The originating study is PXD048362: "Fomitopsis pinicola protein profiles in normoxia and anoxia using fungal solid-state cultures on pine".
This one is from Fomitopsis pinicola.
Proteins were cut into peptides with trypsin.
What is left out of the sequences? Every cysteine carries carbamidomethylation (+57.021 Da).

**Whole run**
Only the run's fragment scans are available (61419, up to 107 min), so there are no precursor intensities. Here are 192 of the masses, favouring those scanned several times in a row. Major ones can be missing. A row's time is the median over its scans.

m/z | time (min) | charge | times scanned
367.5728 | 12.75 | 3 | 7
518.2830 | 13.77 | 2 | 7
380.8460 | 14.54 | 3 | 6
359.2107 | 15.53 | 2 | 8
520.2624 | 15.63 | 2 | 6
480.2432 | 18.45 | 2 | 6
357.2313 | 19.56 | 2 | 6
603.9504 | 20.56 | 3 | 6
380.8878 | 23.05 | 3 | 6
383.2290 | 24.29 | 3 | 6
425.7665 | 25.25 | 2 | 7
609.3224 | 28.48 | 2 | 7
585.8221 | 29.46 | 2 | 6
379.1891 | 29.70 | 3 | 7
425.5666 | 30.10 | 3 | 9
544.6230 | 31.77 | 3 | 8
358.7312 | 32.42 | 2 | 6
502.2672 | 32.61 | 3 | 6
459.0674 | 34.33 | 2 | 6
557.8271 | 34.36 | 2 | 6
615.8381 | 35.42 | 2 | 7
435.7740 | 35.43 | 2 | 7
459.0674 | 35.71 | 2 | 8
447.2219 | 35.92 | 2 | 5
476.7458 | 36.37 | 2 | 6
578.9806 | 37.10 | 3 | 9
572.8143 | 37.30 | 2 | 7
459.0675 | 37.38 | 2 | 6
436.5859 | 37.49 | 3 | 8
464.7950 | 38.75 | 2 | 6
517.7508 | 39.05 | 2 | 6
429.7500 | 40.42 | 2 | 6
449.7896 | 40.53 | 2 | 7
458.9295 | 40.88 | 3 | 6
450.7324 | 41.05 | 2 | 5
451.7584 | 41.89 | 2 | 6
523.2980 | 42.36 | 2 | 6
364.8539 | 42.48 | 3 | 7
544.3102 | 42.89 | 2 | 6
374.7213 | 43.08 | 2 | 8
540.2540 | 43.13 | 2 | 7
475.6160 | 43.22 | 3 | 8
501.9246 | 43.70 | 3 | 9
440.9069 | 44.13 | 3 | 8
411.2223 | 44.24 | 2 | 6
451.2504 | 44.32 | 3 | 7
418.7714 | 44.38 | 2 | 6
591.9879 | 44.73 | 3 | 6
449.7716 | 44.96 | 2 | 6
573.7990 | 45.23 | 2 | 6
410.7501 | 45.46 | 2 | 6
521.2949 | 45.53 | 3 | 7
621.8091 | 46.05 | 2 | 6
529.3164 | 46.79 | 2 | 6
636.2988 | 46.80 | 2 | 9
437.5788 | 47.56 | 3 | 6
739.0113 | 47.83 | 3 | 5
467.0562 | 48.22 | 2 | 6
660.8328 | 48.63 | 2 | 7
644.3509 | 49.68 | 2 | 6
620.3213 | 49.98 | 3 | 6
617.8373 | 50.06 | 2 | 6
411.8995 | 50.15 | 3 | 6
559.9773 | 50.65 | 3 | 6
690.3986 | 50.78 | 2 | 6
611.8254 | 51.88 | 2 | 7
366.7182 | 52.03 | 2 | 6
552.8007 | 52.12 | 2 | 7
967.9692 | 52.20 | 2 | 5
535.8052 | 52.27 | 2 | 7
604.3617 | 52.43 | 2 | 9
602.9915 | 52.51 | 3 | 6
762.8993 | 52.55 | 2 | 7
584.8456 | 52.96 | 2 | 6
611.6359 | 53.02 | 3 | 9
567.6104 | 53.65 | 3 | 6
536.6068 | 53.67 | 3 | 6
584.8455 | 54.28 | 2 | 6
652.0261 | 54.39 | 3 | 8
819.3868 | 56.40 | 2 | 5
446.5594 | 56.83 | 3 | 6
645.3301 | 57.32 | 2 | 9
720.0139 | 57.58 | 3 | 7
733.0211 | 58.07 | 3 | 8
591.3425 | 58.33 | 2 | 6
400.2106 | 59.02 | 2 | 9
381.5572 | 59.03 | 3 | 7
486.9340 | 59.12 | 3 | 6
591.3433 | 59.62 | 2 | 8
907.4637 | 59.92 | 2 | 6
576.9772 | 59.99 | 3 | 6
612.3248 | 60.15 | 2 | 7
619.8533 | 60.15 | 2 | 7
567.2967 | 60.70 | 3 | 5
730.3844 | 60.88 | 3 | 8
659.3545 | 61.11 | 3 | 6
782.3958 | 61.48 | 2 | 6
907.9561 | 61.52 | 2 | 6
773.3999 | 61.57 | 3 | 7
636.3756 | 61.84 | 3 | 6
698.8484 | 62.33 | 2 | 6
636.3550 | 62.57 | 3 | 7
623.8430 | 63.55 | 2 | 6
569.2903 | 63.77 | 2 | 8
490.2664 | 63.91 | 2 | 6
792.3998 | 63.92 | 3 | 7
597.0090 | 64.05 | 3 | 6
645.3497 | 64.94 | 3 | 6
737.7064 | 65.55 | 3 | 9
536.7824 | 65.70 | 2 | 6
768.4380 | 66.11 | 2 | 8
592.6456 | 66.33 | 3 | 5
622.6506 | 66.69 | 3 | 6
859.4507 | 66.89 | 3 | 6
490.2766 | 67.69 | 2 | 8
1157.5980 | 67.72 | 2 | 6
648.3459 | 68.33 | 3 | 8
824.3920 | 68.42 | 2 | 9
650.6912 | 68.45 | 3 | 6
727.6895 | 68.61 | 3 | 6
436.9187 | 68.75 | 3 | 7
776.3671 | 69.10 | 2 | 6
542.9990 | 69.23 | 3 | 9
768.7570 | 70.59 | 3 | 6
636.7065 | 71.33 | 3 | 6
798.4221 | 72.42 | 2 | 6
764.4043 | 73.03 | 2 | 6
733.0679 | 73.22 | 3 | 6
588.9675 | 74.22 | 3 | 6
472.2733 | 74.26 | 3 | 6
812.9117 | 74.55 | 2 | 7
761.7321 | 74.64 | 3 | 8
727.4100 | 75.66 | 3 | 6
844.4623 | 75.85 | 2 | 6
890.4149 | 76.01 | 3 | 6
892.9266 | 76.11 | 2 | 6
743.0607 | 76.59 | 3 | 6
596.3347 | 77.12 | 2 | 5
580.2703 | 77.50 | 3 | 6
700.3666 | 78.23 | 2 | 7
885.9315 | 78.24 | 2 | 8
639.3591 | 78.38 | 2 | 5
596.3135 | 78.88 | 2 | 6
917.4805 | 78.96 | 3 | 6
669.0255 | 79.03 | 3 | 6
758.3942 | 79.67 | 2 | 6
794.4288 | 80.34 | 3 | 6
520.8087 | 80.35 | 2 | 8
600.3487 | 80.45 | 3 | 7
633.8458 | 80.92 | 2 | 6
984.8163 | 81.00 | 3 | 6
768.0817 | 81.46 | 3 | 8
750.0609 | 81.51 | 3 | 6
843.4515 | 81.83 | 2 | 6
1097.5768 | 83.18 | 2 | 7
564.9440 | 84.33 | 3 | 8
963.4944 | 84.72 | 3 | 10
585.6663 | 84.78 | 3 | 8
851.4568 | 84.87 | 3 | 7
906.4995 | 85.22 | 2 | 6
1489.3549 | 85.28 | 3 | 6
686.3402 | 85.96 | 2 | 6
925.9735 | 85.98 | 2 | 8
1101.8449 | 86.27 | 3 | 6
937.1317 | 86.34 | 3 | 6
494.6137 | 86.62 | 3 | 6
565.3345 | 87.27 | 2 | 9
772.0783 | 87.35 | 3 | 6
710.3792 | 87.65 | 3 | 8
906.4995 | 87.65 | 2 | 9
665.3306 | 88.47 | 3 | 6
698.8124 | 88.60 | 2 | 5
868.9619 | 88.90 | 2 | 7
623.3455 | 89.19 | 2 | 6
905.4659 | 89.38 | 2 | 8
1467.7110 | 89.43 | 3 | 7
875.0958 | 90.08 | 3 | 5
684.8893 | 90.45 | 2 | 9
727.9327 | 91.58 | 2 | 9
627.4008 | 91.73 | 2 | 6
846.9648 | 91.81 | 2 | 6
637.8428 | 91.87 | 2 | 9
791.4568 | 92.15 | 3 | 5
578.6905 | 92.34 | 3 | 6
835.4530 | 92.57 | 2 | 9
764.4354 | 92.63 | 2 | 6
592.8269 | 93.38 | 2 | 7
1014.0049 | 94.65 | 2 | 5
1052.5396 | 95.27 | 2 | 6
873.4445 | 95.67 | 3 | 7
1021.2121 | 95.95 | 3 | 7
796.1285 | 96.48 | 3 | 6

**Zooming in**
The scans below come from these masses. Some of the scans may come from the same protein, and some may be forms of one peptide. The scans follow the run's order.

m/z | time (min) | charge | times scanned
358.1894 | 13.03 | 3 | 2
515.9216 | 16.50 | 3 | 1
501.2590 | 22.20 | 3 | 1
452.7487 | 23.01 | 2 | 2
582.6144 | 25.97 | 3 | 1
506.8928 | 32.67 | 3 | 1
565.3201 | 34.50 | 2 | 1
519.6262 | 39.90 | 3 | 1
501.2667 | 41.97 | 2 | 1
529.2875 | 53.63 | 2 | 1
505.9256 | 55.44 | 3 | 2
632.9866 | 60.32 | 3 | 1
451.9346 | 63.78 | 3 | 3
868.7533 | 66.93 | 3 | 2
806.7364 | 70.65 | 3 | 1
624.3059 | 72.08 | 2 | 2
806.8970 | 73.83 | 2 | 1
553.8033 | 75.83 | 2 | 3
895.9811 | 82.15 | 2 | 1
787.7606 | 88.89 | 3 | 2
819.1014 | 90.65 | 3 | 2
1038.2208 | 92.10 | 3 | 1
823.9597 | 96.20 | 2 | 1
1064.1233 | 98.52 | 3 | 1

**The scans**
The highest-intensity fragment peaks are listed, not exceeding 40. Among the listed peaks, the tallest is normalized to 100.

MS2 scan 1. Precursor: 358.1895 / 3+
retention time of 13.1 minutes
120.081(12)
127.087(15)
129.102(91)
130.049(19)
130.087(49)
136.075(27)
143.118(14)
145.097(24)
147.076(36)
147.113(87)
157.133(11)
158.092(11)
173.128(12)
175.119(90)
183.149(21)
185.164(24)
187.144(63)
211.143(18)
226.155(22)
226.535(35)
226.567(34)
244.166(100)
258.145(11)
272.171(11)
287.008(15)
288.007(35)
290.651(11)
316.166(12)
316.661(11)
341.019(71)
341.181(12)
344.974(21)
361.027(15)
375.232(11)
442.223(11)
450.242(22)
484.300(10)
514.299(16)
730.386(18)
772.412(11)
Sequence: no reliable match

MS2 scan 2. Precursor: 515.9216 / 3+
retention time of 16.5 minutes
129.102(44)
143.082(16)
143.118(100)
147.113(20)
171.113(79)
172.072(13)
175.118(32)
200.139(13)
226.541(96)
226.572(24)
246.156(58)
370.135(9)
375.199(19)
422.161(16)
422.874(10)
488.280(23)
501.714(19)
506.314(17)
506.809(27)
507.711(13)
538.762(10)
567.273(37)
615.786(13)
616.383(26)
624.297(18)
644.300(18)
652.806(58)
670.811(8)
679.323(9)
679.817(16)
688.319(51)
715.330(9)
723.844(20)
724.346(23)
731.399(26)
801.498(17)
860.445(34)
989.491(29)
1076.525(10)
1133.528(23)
Sequence: VAAGNGSEEDKLEAR
P(correct): 0.99
Peak identities:
175.118,y1
246.156,y2
375.199,y3
488.280,y4
616.383,y5
731.399,y6
860.445,y7
989.491,y8
1076.525,y9
538.762,y9 2+
1133.528,y10
567.273,y10 2+
624.297,y11 2+
652.806,y12 2+
688.319,y13 2+
723.844,y14 2+
171.113,b2
615.786,y11-NH3 2+
644.300,y12-NH3 2+
679.323,y13-H2O 2+
679.817,y13-NH3 2+
715.330,y14-NH3 2+
143.118,a2
143.082,AA internal
172.072,GN internal
724.346,y14 2+ isotope

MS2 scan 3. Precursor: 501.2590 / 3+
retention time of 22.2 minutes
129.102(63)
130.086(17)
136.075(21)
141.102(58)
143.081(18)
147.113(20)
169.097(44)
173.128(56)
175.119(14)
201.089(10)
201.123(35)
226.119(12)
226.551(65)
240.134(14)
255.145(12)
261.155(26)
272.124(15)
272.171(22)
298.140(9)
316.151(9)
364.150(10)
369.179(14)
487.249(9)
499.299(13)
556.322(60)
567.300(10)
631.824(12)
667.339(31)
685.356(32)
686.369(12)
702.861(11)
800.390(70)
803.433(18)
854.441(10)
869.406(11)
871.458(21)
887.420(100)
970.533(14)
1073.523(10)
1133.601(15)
Sequence: PAAEYVVREPENK
P(correct): 0.99
Peak identities:
147.113,y1
261.155,y2
487.249,y4
871.458,y7
970.533,y8
1133.601,y9
567.300,y9 2+
631.824,y10 2+
667.339,y11 2+
702.861,y12 2+
169.097,b2
240.134,b3
369.179,b4
129.102,y1-H2O
130.086,y1-NH3
854.441,y7-NH3
141.102,a2
272.124,AAE internal
364.150,AEY internal
136.075,imm(Y)

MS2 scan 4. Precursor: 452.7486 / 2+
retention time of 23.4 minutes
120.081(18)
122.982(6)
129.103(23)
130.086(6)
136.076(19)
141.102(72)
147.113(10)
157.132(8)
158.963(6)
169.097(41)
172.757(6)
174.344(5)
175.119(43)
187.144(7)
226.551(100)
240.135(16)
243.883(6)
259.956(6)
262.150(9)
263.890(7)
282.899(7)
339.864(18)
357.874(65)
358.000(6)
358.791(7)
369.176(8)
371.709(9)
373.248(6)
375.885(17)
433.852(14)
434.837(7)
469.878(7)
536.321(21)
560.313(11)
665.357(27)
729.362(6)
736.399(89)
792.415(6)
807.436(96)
Relative to scan 3, this peptide measures about 597.27 Da lighter. Recurring here: scan 3's b2, b3 and b4. Moved by the same mass: that scan's y9 to 536.321 (y4 here).
Sequence: PAAEYVVR
P(correct): 0.99
Peak identities:
175.119,y1
536.321,y4
665.357,y5
736.399,y6
807.436,y7
169.097,b2
240.135,b3
369.176,b4
141.102,a2
136.076,imm(Y)

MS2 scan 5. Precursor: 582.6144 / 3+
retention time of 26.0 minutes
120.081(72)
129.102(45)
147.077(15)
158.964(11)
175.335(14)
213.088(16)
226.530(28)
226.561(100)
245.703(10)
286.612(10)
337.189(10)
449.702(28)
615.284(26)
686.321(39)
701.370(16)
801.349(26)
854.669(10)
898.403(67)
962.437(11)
Sequence: VKELCAFPDASESHR
P(correct): 0.90
Peak identities:
615.284,y5
686.321,y6
801.349,y7
898.403,y8
449.702,y8 2+
701.370,b6
213.088,PD internal
120.081,imm(F)

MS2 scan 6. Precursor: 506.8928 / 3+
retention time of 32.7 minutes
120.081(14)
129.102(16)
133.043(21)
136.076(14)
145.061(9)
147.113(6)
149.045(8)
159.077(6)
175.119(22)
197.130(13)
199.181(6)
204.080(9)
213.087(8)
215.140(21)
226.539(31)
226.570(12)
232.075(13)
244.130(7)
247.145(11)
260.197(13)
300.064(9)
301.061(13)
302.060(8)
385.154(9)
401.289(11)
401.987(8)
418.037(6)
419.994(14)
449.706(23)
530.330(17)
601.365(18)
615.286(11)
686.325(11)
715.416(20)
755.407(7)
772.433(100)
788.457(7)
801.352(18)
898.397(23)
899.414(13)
Compared with scan 5, the neutral mass is about 227.16 Da lighter. Recurring here: scan 5's y5, y6, y7, y8 and y8 2+.
Sequence: ELCAFPDASESHR
P(correct): 0.90
Peak identities:
175.119,y1
615.286,y5
686.325,y6
801.352,y7
898.397,y8
449.706,y8 2+
385.154,b3-H2O
215.140,a2
120.081,imm(F)
133.043,imm(C(cam))

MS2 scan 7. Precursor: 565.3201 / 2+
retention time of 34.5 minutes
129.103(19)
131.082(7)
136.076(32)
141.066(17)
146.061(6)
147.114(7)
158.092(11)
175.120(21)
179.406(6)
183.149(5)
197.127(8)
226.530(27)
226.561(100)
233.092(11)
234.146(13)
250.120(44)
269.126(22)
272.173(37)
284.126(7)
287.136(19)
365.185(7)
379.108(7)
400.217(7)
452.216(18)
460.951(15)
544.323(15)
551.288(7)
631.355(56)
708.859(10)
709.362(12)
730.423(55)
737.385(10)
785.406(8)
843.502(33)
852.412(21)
Sequence: NTAIEKALNR
P(correct): 0.55
Peak identities:
175.120,y1
730.423,y6
843.502,y7
287.136,b3
400.217,b4
158.092,y1-NH3
269.126,b3-H2O
Likely also present: NYDSVVSMSK [z=2] - y1 147.114, y2 234.146, y3 365.185, y4 452.216, y5 551.288, y7 737.385, y8 852.412

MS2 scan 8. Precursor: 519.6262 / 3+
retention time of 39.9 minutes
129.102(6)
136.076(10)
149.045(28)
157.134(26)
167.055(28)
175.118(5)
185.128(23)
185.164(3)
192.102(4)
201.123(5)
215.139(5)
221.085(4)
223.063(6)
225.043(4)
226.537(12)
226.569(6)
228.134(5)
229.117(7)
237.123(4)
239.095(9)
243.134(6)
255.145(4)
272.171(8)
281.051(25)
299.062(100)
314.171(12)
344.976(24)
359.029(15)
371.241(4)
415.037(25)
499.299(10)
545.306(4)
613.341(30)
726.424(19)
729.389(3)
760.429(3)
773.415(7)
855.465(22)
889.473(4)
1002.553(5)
Sequence: AGVVEVLEQGNVSKK
P(correct): 0.90
Peak identities:
760.429,y7
889.473,y8
1002.553,y9
228.134,b3
129.102,y1-H2O
Likely also present: ALEINGAVPR [z=2] - y1 175.118, b2 185.128, y2 272.171, b3 314.171, y3 371.241, y5 499.299, y6 613.341, y7 726.424, y8 855.465

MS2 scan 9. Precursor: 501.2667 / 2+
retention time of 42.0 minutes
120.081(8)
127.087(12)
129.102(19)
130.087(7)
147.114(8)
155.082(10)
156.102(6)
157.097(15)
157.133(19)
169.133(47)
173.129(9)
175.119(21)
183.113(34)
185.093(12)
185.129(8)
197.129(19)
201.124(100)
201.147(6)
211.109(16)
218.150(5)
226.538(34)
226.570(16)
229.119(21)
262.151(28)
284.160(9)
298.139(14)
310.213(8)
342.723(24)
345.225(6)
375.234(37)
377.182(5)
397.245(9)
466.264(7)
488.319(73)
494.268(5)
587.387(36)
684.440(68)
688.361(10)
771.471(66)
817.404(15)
Sequence: AIEVEDLGR
P(correct): 0.90
Peak identities:
175.119,y1
345.225,y3
688.361,y6
817.404,y7
185.129,b2
157.133,a2
Likely also present: EVSPVLISR [z=2] - b2 229.119, y2 262.151, y3 375.234, y4 488.319, y5 587.387, y6 684.440, y7 771.471

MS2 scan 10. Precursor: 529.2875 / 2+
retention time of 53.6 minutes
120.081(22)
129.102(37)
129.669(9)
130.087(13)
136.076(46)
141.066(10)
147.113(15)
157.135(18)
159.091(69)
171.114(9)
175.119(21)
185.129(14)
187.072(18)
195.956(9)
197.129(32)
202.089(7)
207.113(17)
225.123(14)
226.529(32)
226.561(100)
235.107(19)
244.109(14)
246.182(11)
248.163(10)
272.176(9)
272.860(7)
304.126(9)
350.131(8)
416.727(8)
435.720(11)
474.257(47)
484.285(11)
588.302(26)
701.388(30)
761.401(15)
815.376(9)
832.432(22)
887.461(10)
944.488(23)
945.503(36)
Sequence: LGWLNPETK
P(correct): 0.99
Peak identities:
147.113,y1
248.163,y2
474.257,y4
588.302,y5
701.388,y6
887.461,y7
944.488,y8
171.114,b2
129.102,y1-H2O
130.087,y1-NH3
435.720,y7-NH3 2+
159.091,imm(W)

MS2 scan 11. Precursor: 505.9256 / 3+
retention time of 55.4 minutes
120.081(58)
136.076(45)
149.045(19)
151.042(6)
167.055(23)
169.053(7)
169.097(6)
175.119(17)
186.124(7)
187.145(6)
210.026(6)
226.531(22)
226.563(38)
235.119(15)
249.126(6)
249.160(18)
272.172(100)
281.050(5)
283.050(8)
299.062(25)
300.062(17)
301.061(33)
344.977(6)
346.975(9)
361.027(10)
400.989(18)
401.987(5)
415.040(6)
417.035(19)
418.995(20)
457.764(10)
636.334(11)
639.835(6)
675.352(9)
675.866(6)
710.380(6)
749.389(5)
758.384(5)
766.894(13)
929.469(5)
Sequence: YLPHMSSLLSDPR
P(correct): 0.90
Peak identities:
175.119,y1
272.172,y2
929.469,b8
249.160,a2
758.384,precursor 2+
136.076,imm(Y)

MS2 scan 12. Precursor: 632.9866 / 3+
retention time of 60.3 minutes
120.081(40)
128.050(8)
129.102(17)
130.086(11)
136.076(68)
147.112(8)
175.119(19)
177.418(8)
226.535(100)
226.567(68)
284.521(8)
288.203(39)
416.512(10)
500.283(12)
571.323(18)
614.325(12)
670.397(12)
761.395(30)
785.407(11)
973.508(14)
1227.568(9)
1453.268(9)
Sequence: AGRTDLFYSTDVAPDIR
P(correct): 0.99
Peak identities:
175.119,y1
288.203,y2
500.283,y4
571.323,y5
670.397,y6
785.407,y7
973.508,y9
614.325,b6
761.395,b7
1227.568,b11
120.081,imm(F)
136.076,imm(Y)

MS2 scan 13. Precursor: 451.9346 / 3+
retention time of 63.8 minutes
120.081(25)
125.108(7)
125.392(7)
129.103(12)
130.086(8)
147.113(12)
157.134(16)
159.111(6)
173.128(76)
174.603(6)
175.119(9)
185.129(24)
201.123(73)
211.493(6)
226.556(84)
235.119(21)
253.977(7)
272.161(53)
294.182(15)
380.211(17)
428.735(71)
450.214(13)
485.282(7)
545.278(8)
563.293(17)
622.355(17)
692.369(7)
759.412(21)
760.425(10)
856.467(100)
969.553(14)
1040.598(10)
Sequence: LSLALPHQSIFK
P(correct): 0.99
Peak identities:
147.113,y1
294.182,y2
622.355,y5
759.412,y6
380.211,y6 2+
856.467,y7
428.735,y7 2+
969.553,y8
485.282,y8 2+
1040.598,y9
201.123,b2
129.103,y1-H2O
130.086,y1-NH3
173.128,a2
157.134,LA-CO internal
185.129,LA internal
235.119,PH internal
272.161,SLA internal
563.293,PHQSI internal
120.081,imm(F)

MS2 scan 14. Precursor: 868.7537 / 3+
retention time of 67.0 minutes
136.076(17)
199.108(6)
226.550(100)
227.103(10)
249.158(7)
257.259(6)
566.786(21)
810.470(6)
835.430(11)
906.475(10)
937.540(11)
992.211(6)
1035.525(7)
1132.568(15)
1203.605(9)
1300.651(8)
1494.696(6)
Sequence: VKEFYSYCGGLPAPEASGNPLGYK
P(correct): 0.90
Peak identities:
835.430,y8
906.475,y9
1035.525,y10
1132.568,y11
566.786,y11 2+
1203.605,y12
1300.651,y13
136.076,imm(Y)

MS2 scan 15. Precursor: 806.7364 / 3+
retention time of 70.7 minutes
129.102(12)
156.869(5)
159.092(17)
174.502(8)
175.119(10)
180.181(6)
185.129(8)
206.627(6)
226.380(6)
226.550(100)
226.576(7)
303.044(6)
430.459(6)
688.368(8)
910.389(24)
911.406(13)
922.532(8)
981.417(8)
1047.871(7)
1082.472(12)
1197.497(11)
Sequence: LDGKPVQLALWDTAGQEEYER
P(correct): 0.90
Peak identities:
175.119,y1
910.389,y7
981.417,y8
1082.472,y9
1197.497,y10
922.532,b9
159.092,imm(W)

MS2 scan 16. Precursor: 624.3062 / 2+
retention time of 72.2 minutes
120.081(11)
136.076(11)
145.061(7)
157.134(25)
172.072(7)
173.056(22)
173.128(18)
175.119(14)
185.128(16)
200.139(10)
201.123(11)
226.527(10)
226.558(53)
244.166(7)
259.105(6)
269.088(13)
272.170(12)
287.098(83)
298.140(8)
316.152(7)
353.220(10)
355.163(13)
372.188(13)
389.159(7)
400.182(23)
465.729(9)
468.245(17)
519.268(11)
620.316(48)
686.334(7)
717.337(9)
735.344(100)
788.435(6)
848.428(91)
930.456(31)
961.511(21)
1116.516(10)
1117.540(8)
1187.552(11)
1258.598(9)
Sequence: DGNLLDTLCAR
P(correct): 0.99
Peak identities:
175.119,y1
519.268,y4
620.316,y5
735.344,y6
848.428,y7
961.511,y8
173.056,b2
287.098,b3
400.182,b4
389.159,y3-NH3
717.337,y6-H2O
269.088,b3-H2O
145.061,a2
259.105,a3
372.188,a4
172.072,GN internal
Likely also present: ALIDSIAAGEPFNYHPR [z=3] - b2 185.128, y2 272.170, y5 686.334, y7 930.456, y9 1116.516, y10 1187.552, y11 1258.598

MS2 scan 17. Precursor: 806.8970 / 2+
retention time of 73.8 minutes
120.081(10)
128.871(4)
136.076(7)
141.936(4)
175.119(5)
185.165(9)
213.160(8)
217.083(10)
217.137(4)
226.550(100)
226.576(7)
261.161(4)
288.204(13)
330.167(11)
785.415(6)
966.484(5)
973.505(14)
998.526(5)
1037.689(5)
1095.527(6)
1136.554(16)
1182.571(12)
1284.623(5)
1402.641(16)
Compared with scan 12, the neutral mass is about 284.16 Da lighter. Recurring here: that scan's y1, y2, y7 and y9. Moved by the same mass: that scan's b6 to 330.167 (b3 here).
Sequence: TDLFYSTDVAPDIR
P(correct): 0.99
Peak identities:
175.119,y1
288.204,y2
785.415,y7
973.505,y9
1136.554,y10
217.083,b2
330.167,b3
120.081,imm(F)
136.076,imm(Y)

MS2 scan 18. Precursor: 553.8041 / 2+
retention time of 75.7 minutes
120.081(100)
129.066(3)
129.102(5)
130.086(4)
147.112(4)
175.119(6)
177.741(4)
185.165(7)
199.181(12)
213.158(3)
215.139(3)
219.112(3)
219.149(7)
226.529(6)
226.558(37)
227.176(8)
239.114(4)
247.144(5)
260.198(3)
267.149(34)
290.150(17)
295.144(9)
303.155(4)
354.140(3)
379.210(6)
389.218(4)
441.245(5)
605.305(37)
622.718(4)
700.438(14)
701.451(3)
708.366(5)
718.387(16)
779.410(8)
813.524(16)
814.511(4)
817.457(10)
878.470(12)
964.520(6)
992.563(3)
Sequence: AAFVLPEFGR
P(correct): 0.99
Peak identities:
175.119,y1
379.210,y3
605.305,y5
303.155,y5 2+
718.387,y6
817.457,y7
964.520,y8
290.150,b3
389.218,b4
185.165,VL-CO internal
213.158,VL internal
219.112,AF internal
219.149,FV-CO internal
247.144,FV internal
120.081,imm(F)

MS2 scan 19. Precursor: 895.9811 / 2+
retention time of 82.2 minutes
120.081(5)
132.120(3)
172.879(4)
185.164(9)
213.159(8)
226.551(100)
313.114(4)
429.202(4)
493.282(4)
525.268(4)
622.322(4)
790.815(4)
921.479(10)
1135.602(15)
Sequence: VINDTITLAEVEAFQK
P(correct): 0.90
Peak identities:
493.282,y4
622.322,y5
921.479,y8
1135.602,y10
213.159,b2
525.268,b5-H2O
185.164,a2
429.202,AEVE internal
120.081,imm(F)

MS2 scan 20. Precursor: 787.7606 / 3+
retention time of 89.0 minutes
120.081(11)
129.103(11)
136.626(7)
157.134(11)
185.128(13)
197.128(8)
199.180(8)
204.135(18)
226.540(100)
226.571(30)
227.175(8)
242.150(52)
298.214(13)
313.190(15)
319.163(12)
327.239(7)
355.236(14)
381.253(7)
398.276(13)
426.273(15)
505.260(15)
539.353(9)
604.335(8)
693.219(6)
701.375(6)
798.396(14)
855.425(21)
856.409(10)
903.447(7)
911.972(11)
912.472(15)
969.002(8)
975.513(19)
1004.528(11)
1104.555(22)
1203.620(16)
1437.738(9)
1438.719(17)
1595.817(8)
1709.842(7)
Sequence: GALLALLNSASFVEGGKEVSVDGK
P(correct): 0.99
Peak identities:
204.135,y2
319.163,y3
505.260,y5
604.335,y6
975.513,y10
1104.555,y11
1203.620,y12
1437.738,y14
1595.817,y16
798.396,y16 2+
1709.842,y17
855.425,y17 2+
911.972,y18 2+
242.150,b3
355.236,b4
426.273,b5
539.353,b6
129.103,y1-H2O
903.447,y18-NH3 2+
327.239,a4
398.276,a5
157.134,AL-CO internal
185.128,AL internal
199.180,LL-CO internal
227.175,LL internal
298.214,ALL internal
120.081,imm(F)
912.472,y18 2+ isotope

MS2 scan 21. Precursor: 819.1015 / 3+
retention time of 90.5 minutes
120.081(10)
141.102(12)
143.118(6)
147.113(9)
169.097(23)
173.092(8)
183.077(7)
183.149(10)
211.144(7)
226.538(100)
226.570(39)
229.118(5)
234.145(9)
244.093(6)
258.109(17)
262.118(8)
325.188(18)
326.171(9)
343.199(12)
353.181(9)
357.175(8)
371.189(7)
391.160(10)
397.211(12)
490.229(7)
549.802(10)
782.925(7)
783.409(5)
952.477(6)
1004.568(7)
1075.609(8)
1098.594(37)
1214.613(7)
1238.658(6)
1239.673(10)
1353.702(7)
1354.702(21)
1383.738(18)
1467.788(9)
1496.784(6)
Sequence: EAGIVVFNEIGLDPGVDHLYAVK
P(correct): 0.90
Peak identities:
147.113,y1
1098.594,y10
549.802,y10 2+
1383.738,y13
258.109,b3
371.189,b4
183.077,b2-H2O
353.181,b4-H2O
173.092,a2
343.199,a4
326.171,LDP internal
357.175,NEI internal
391.160,FNE internal
490.229,VFNE internal
120.081,imm(F)

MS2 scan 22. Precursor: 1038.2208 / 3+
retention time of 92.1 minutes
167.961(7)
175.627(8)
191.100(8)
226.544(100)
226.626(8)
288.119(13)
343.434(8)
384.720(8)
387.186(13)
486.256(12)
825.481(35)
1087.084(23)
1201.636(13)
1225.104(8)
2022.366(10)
Sequence: SAEVVQVNLPAATGDMGILANHVPTIEPLR
P(correct): 0.60
Peak identities:
825.481,y7
1087.084,y21 2+
288.119,b3
387.186,b4
486.256,b5

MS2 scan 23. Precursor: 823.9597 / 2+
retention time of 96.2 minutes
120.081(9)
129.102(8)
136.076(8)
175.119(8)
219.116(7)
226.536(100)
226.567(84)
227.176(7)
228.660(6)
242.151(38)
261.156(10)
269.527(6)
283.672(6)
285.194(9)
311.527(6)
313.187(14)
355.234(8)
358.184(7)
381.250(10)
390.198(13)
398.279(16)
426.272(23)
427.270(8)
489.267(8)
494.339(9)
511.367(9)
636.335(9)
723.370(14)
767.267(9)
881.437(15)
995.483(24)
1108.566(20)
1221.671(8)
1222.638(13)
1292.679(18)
Relative to scan 20, the neutral mass is about 714.36 Da lighter. Shared peaks include scan 20's b3, b4 and b5. Moved by the same mass: that scan's y10 to 261.156 (y3 here), y11 to 390.198 (y4 here), y12 to 489.267 (y5 here), y14 to 723.370 (y7 here), y17 to 995.483 (y10 here).
Sequence: GALLALLNSASFVEGGK
P(correct): 0.99
Peak identities:
261.156,y3
390.198,y4
489.267,y5
636.335,y6
723.370,y7
881.437,y9
995.483,y10
1108.566,y11
1292.679,y13
242.151,b3
355.234,b4
426.272,b5
129.102,y1-H2O
398.279,a5
120.081,imm(F)

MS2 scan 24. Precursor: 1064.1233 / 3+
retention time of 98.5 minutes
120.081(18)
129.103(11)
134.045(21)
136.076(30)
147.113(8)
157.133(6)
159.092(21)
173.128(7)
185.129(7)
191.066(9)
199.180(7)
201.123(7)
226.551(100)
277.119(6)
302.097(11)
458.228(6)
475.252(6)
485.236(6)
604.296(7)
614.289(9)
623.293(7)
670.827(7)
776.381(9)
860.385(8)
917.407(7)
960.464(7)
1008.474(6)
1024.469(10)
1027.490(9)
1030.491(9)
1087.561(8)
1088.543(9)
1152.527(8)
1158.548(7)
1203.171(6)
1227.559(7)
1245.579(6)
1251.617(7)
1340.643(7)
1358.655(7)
Sequence: unknown

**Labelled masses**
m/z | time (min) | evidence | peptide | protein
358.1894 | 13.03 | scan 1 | not assigned | -
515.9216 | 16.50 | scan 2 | VAAGNGSEEDKLEAR | ATP synthase subunit delta, mitochondrial (S8EMG6)
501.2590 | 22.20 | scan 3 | PAAEYVVREPENK | Saccharopine dehydrogenase [NADP(+), L-glutamate-forming] (S8DL08)
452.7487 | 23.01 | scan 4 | PAAEYVVR | Saccharopine dehydrogenase [NADP(+), L-glutamate-forming] (S8DL08)
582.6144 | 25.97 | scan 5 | VKELCAFPDASESHR | Saccharopine dehydrogenase [NADP(+), L-glutamate-forming] (S8DL08)
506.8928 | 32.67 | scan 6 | ELCAFPDASESHR | Saccharopine dehydrogenase [NADP(+), L-glutamate-forming] (S8DL08)
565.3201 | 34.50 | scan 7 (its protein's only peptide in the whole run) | NTAIEKALNR (uncertain) | Uncharacterized protein (A0A165M2V0), if the peptide is right (rests on one peptide)
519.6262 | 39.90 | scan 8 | AGVVEVLEQGNVSKK | ATP synthase subunit delta, mitochondrial (S8EMG6)
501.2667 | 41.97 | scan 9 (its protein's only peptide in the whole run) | AIEVEDLGR | Alpha-MPP (S8E3A3) (rests on one peptide)
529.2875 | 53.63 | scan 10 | LGWLNPETK | Saccharopine dehydrogenase [NADP(+), L-glutamate-forming] (S8DL08)
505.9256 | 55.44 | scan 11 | YLPHMSSLLSDPR | Saccharopine dehydrogenase [NADP(+), L-glutamate-forming] (S8DL08)
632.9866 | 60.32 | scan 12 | AGRTDLFYSTDVAPDIR | PSP1 C-terminal domain-containing protein (S8FDN2)
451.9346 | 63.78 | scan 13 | LSLALPHQSIFK | ATP synthase subunit delta, mitochondrial (S8EMG6)
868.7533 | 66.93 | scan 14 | VKEFYSYCGGLPAPEASGNPLGYK | Saccharopine dehydrogenase [NADP(+), L-glutamate-forming] (S8DL08)
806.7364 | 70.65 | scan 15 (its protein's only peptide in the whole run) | LDGKPVQLALWDTAGQEEYER | Ras-domain-containing protein (A0A165QEF2) (rests on one peptide)
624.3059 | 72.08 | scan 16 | DGNLLDTLCAR | Saccharopine dehydrogenase [NADP(+), L-glutamate-forming] (S8DL08)
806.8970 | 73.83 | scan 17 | TDLFYSTDVAPDIR | PSP1 C-terminal domain-containing protein (S8FDN2)
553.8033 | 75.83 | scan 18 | AAFVLPEFGR | Saccharopine dehydrogenase [NADP(+), L-glutamate-forming] (S8DL08)
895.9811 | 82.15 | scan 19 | VINDTITLAEVEAFQK | PSP1 C-terminal domain-containing protein (S8FDN2)
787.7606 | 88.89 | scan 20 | GALLALLNSASFVEGGKEVSVDGK | Saccharopine dehydrogenase [NADP(+), L-glutamate-forming] (S8DL08)
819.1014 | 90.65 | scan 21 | EAGIVVFNEIGLDPGVDHLYAVK | Saccharopine dehydrogenase [NADP(+), L-glutamate-forming] (S8DL08)
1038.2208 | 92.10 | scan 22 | SAEVVQVNLPAATGDMGILANHVPTIEPLR (uncertain) | ATP synthase subunit delta, mitochondrial (S8EMG6), if the peptide is right
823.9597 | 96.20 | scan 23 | GALLALLNSASFVEGGK | Saccharopine dehydrogenase [NADP(+), L-glutamate-forming] (S8DL08)
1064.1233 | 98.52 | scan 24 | not assigned | -

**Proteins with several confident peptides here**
- Scans 2, 8 and 13: 3 peptides of ATP synthase subunit delta, mitochondrial (FOMPIDRAFT_1021792, S8EMG6, Fomitopsis schrenkii). These scans cover residues 34-45, 76-90 and 134-148 of its 164 residues. Scan 22 may belong here too.
- Scans 3, 4, 5, 6, 10, 11, 14, 16, 18, 20, 21 and 23: 12 peptides of Saccharopine dehydrogenase [NADP(+), L-glutamate-forming] (FOMPIDRAFT_1026538, S8DL08, Fomitopsis schrenkii). These scans cover residues 129-141, 272-281, 317-329, 415-437, 449-472, 479-502, 562-570, 601-615 and 635-645 of its 747 residues.
- Scans 12, 17 and 19: 3 peptides of PSP1 C-terminal domain-containing protein (FOMPIDRAFT_1124226, S8FDN2, Fomitopsis schrenkii). These scans cover residues 508-524 and 542-557 of its 681 residues.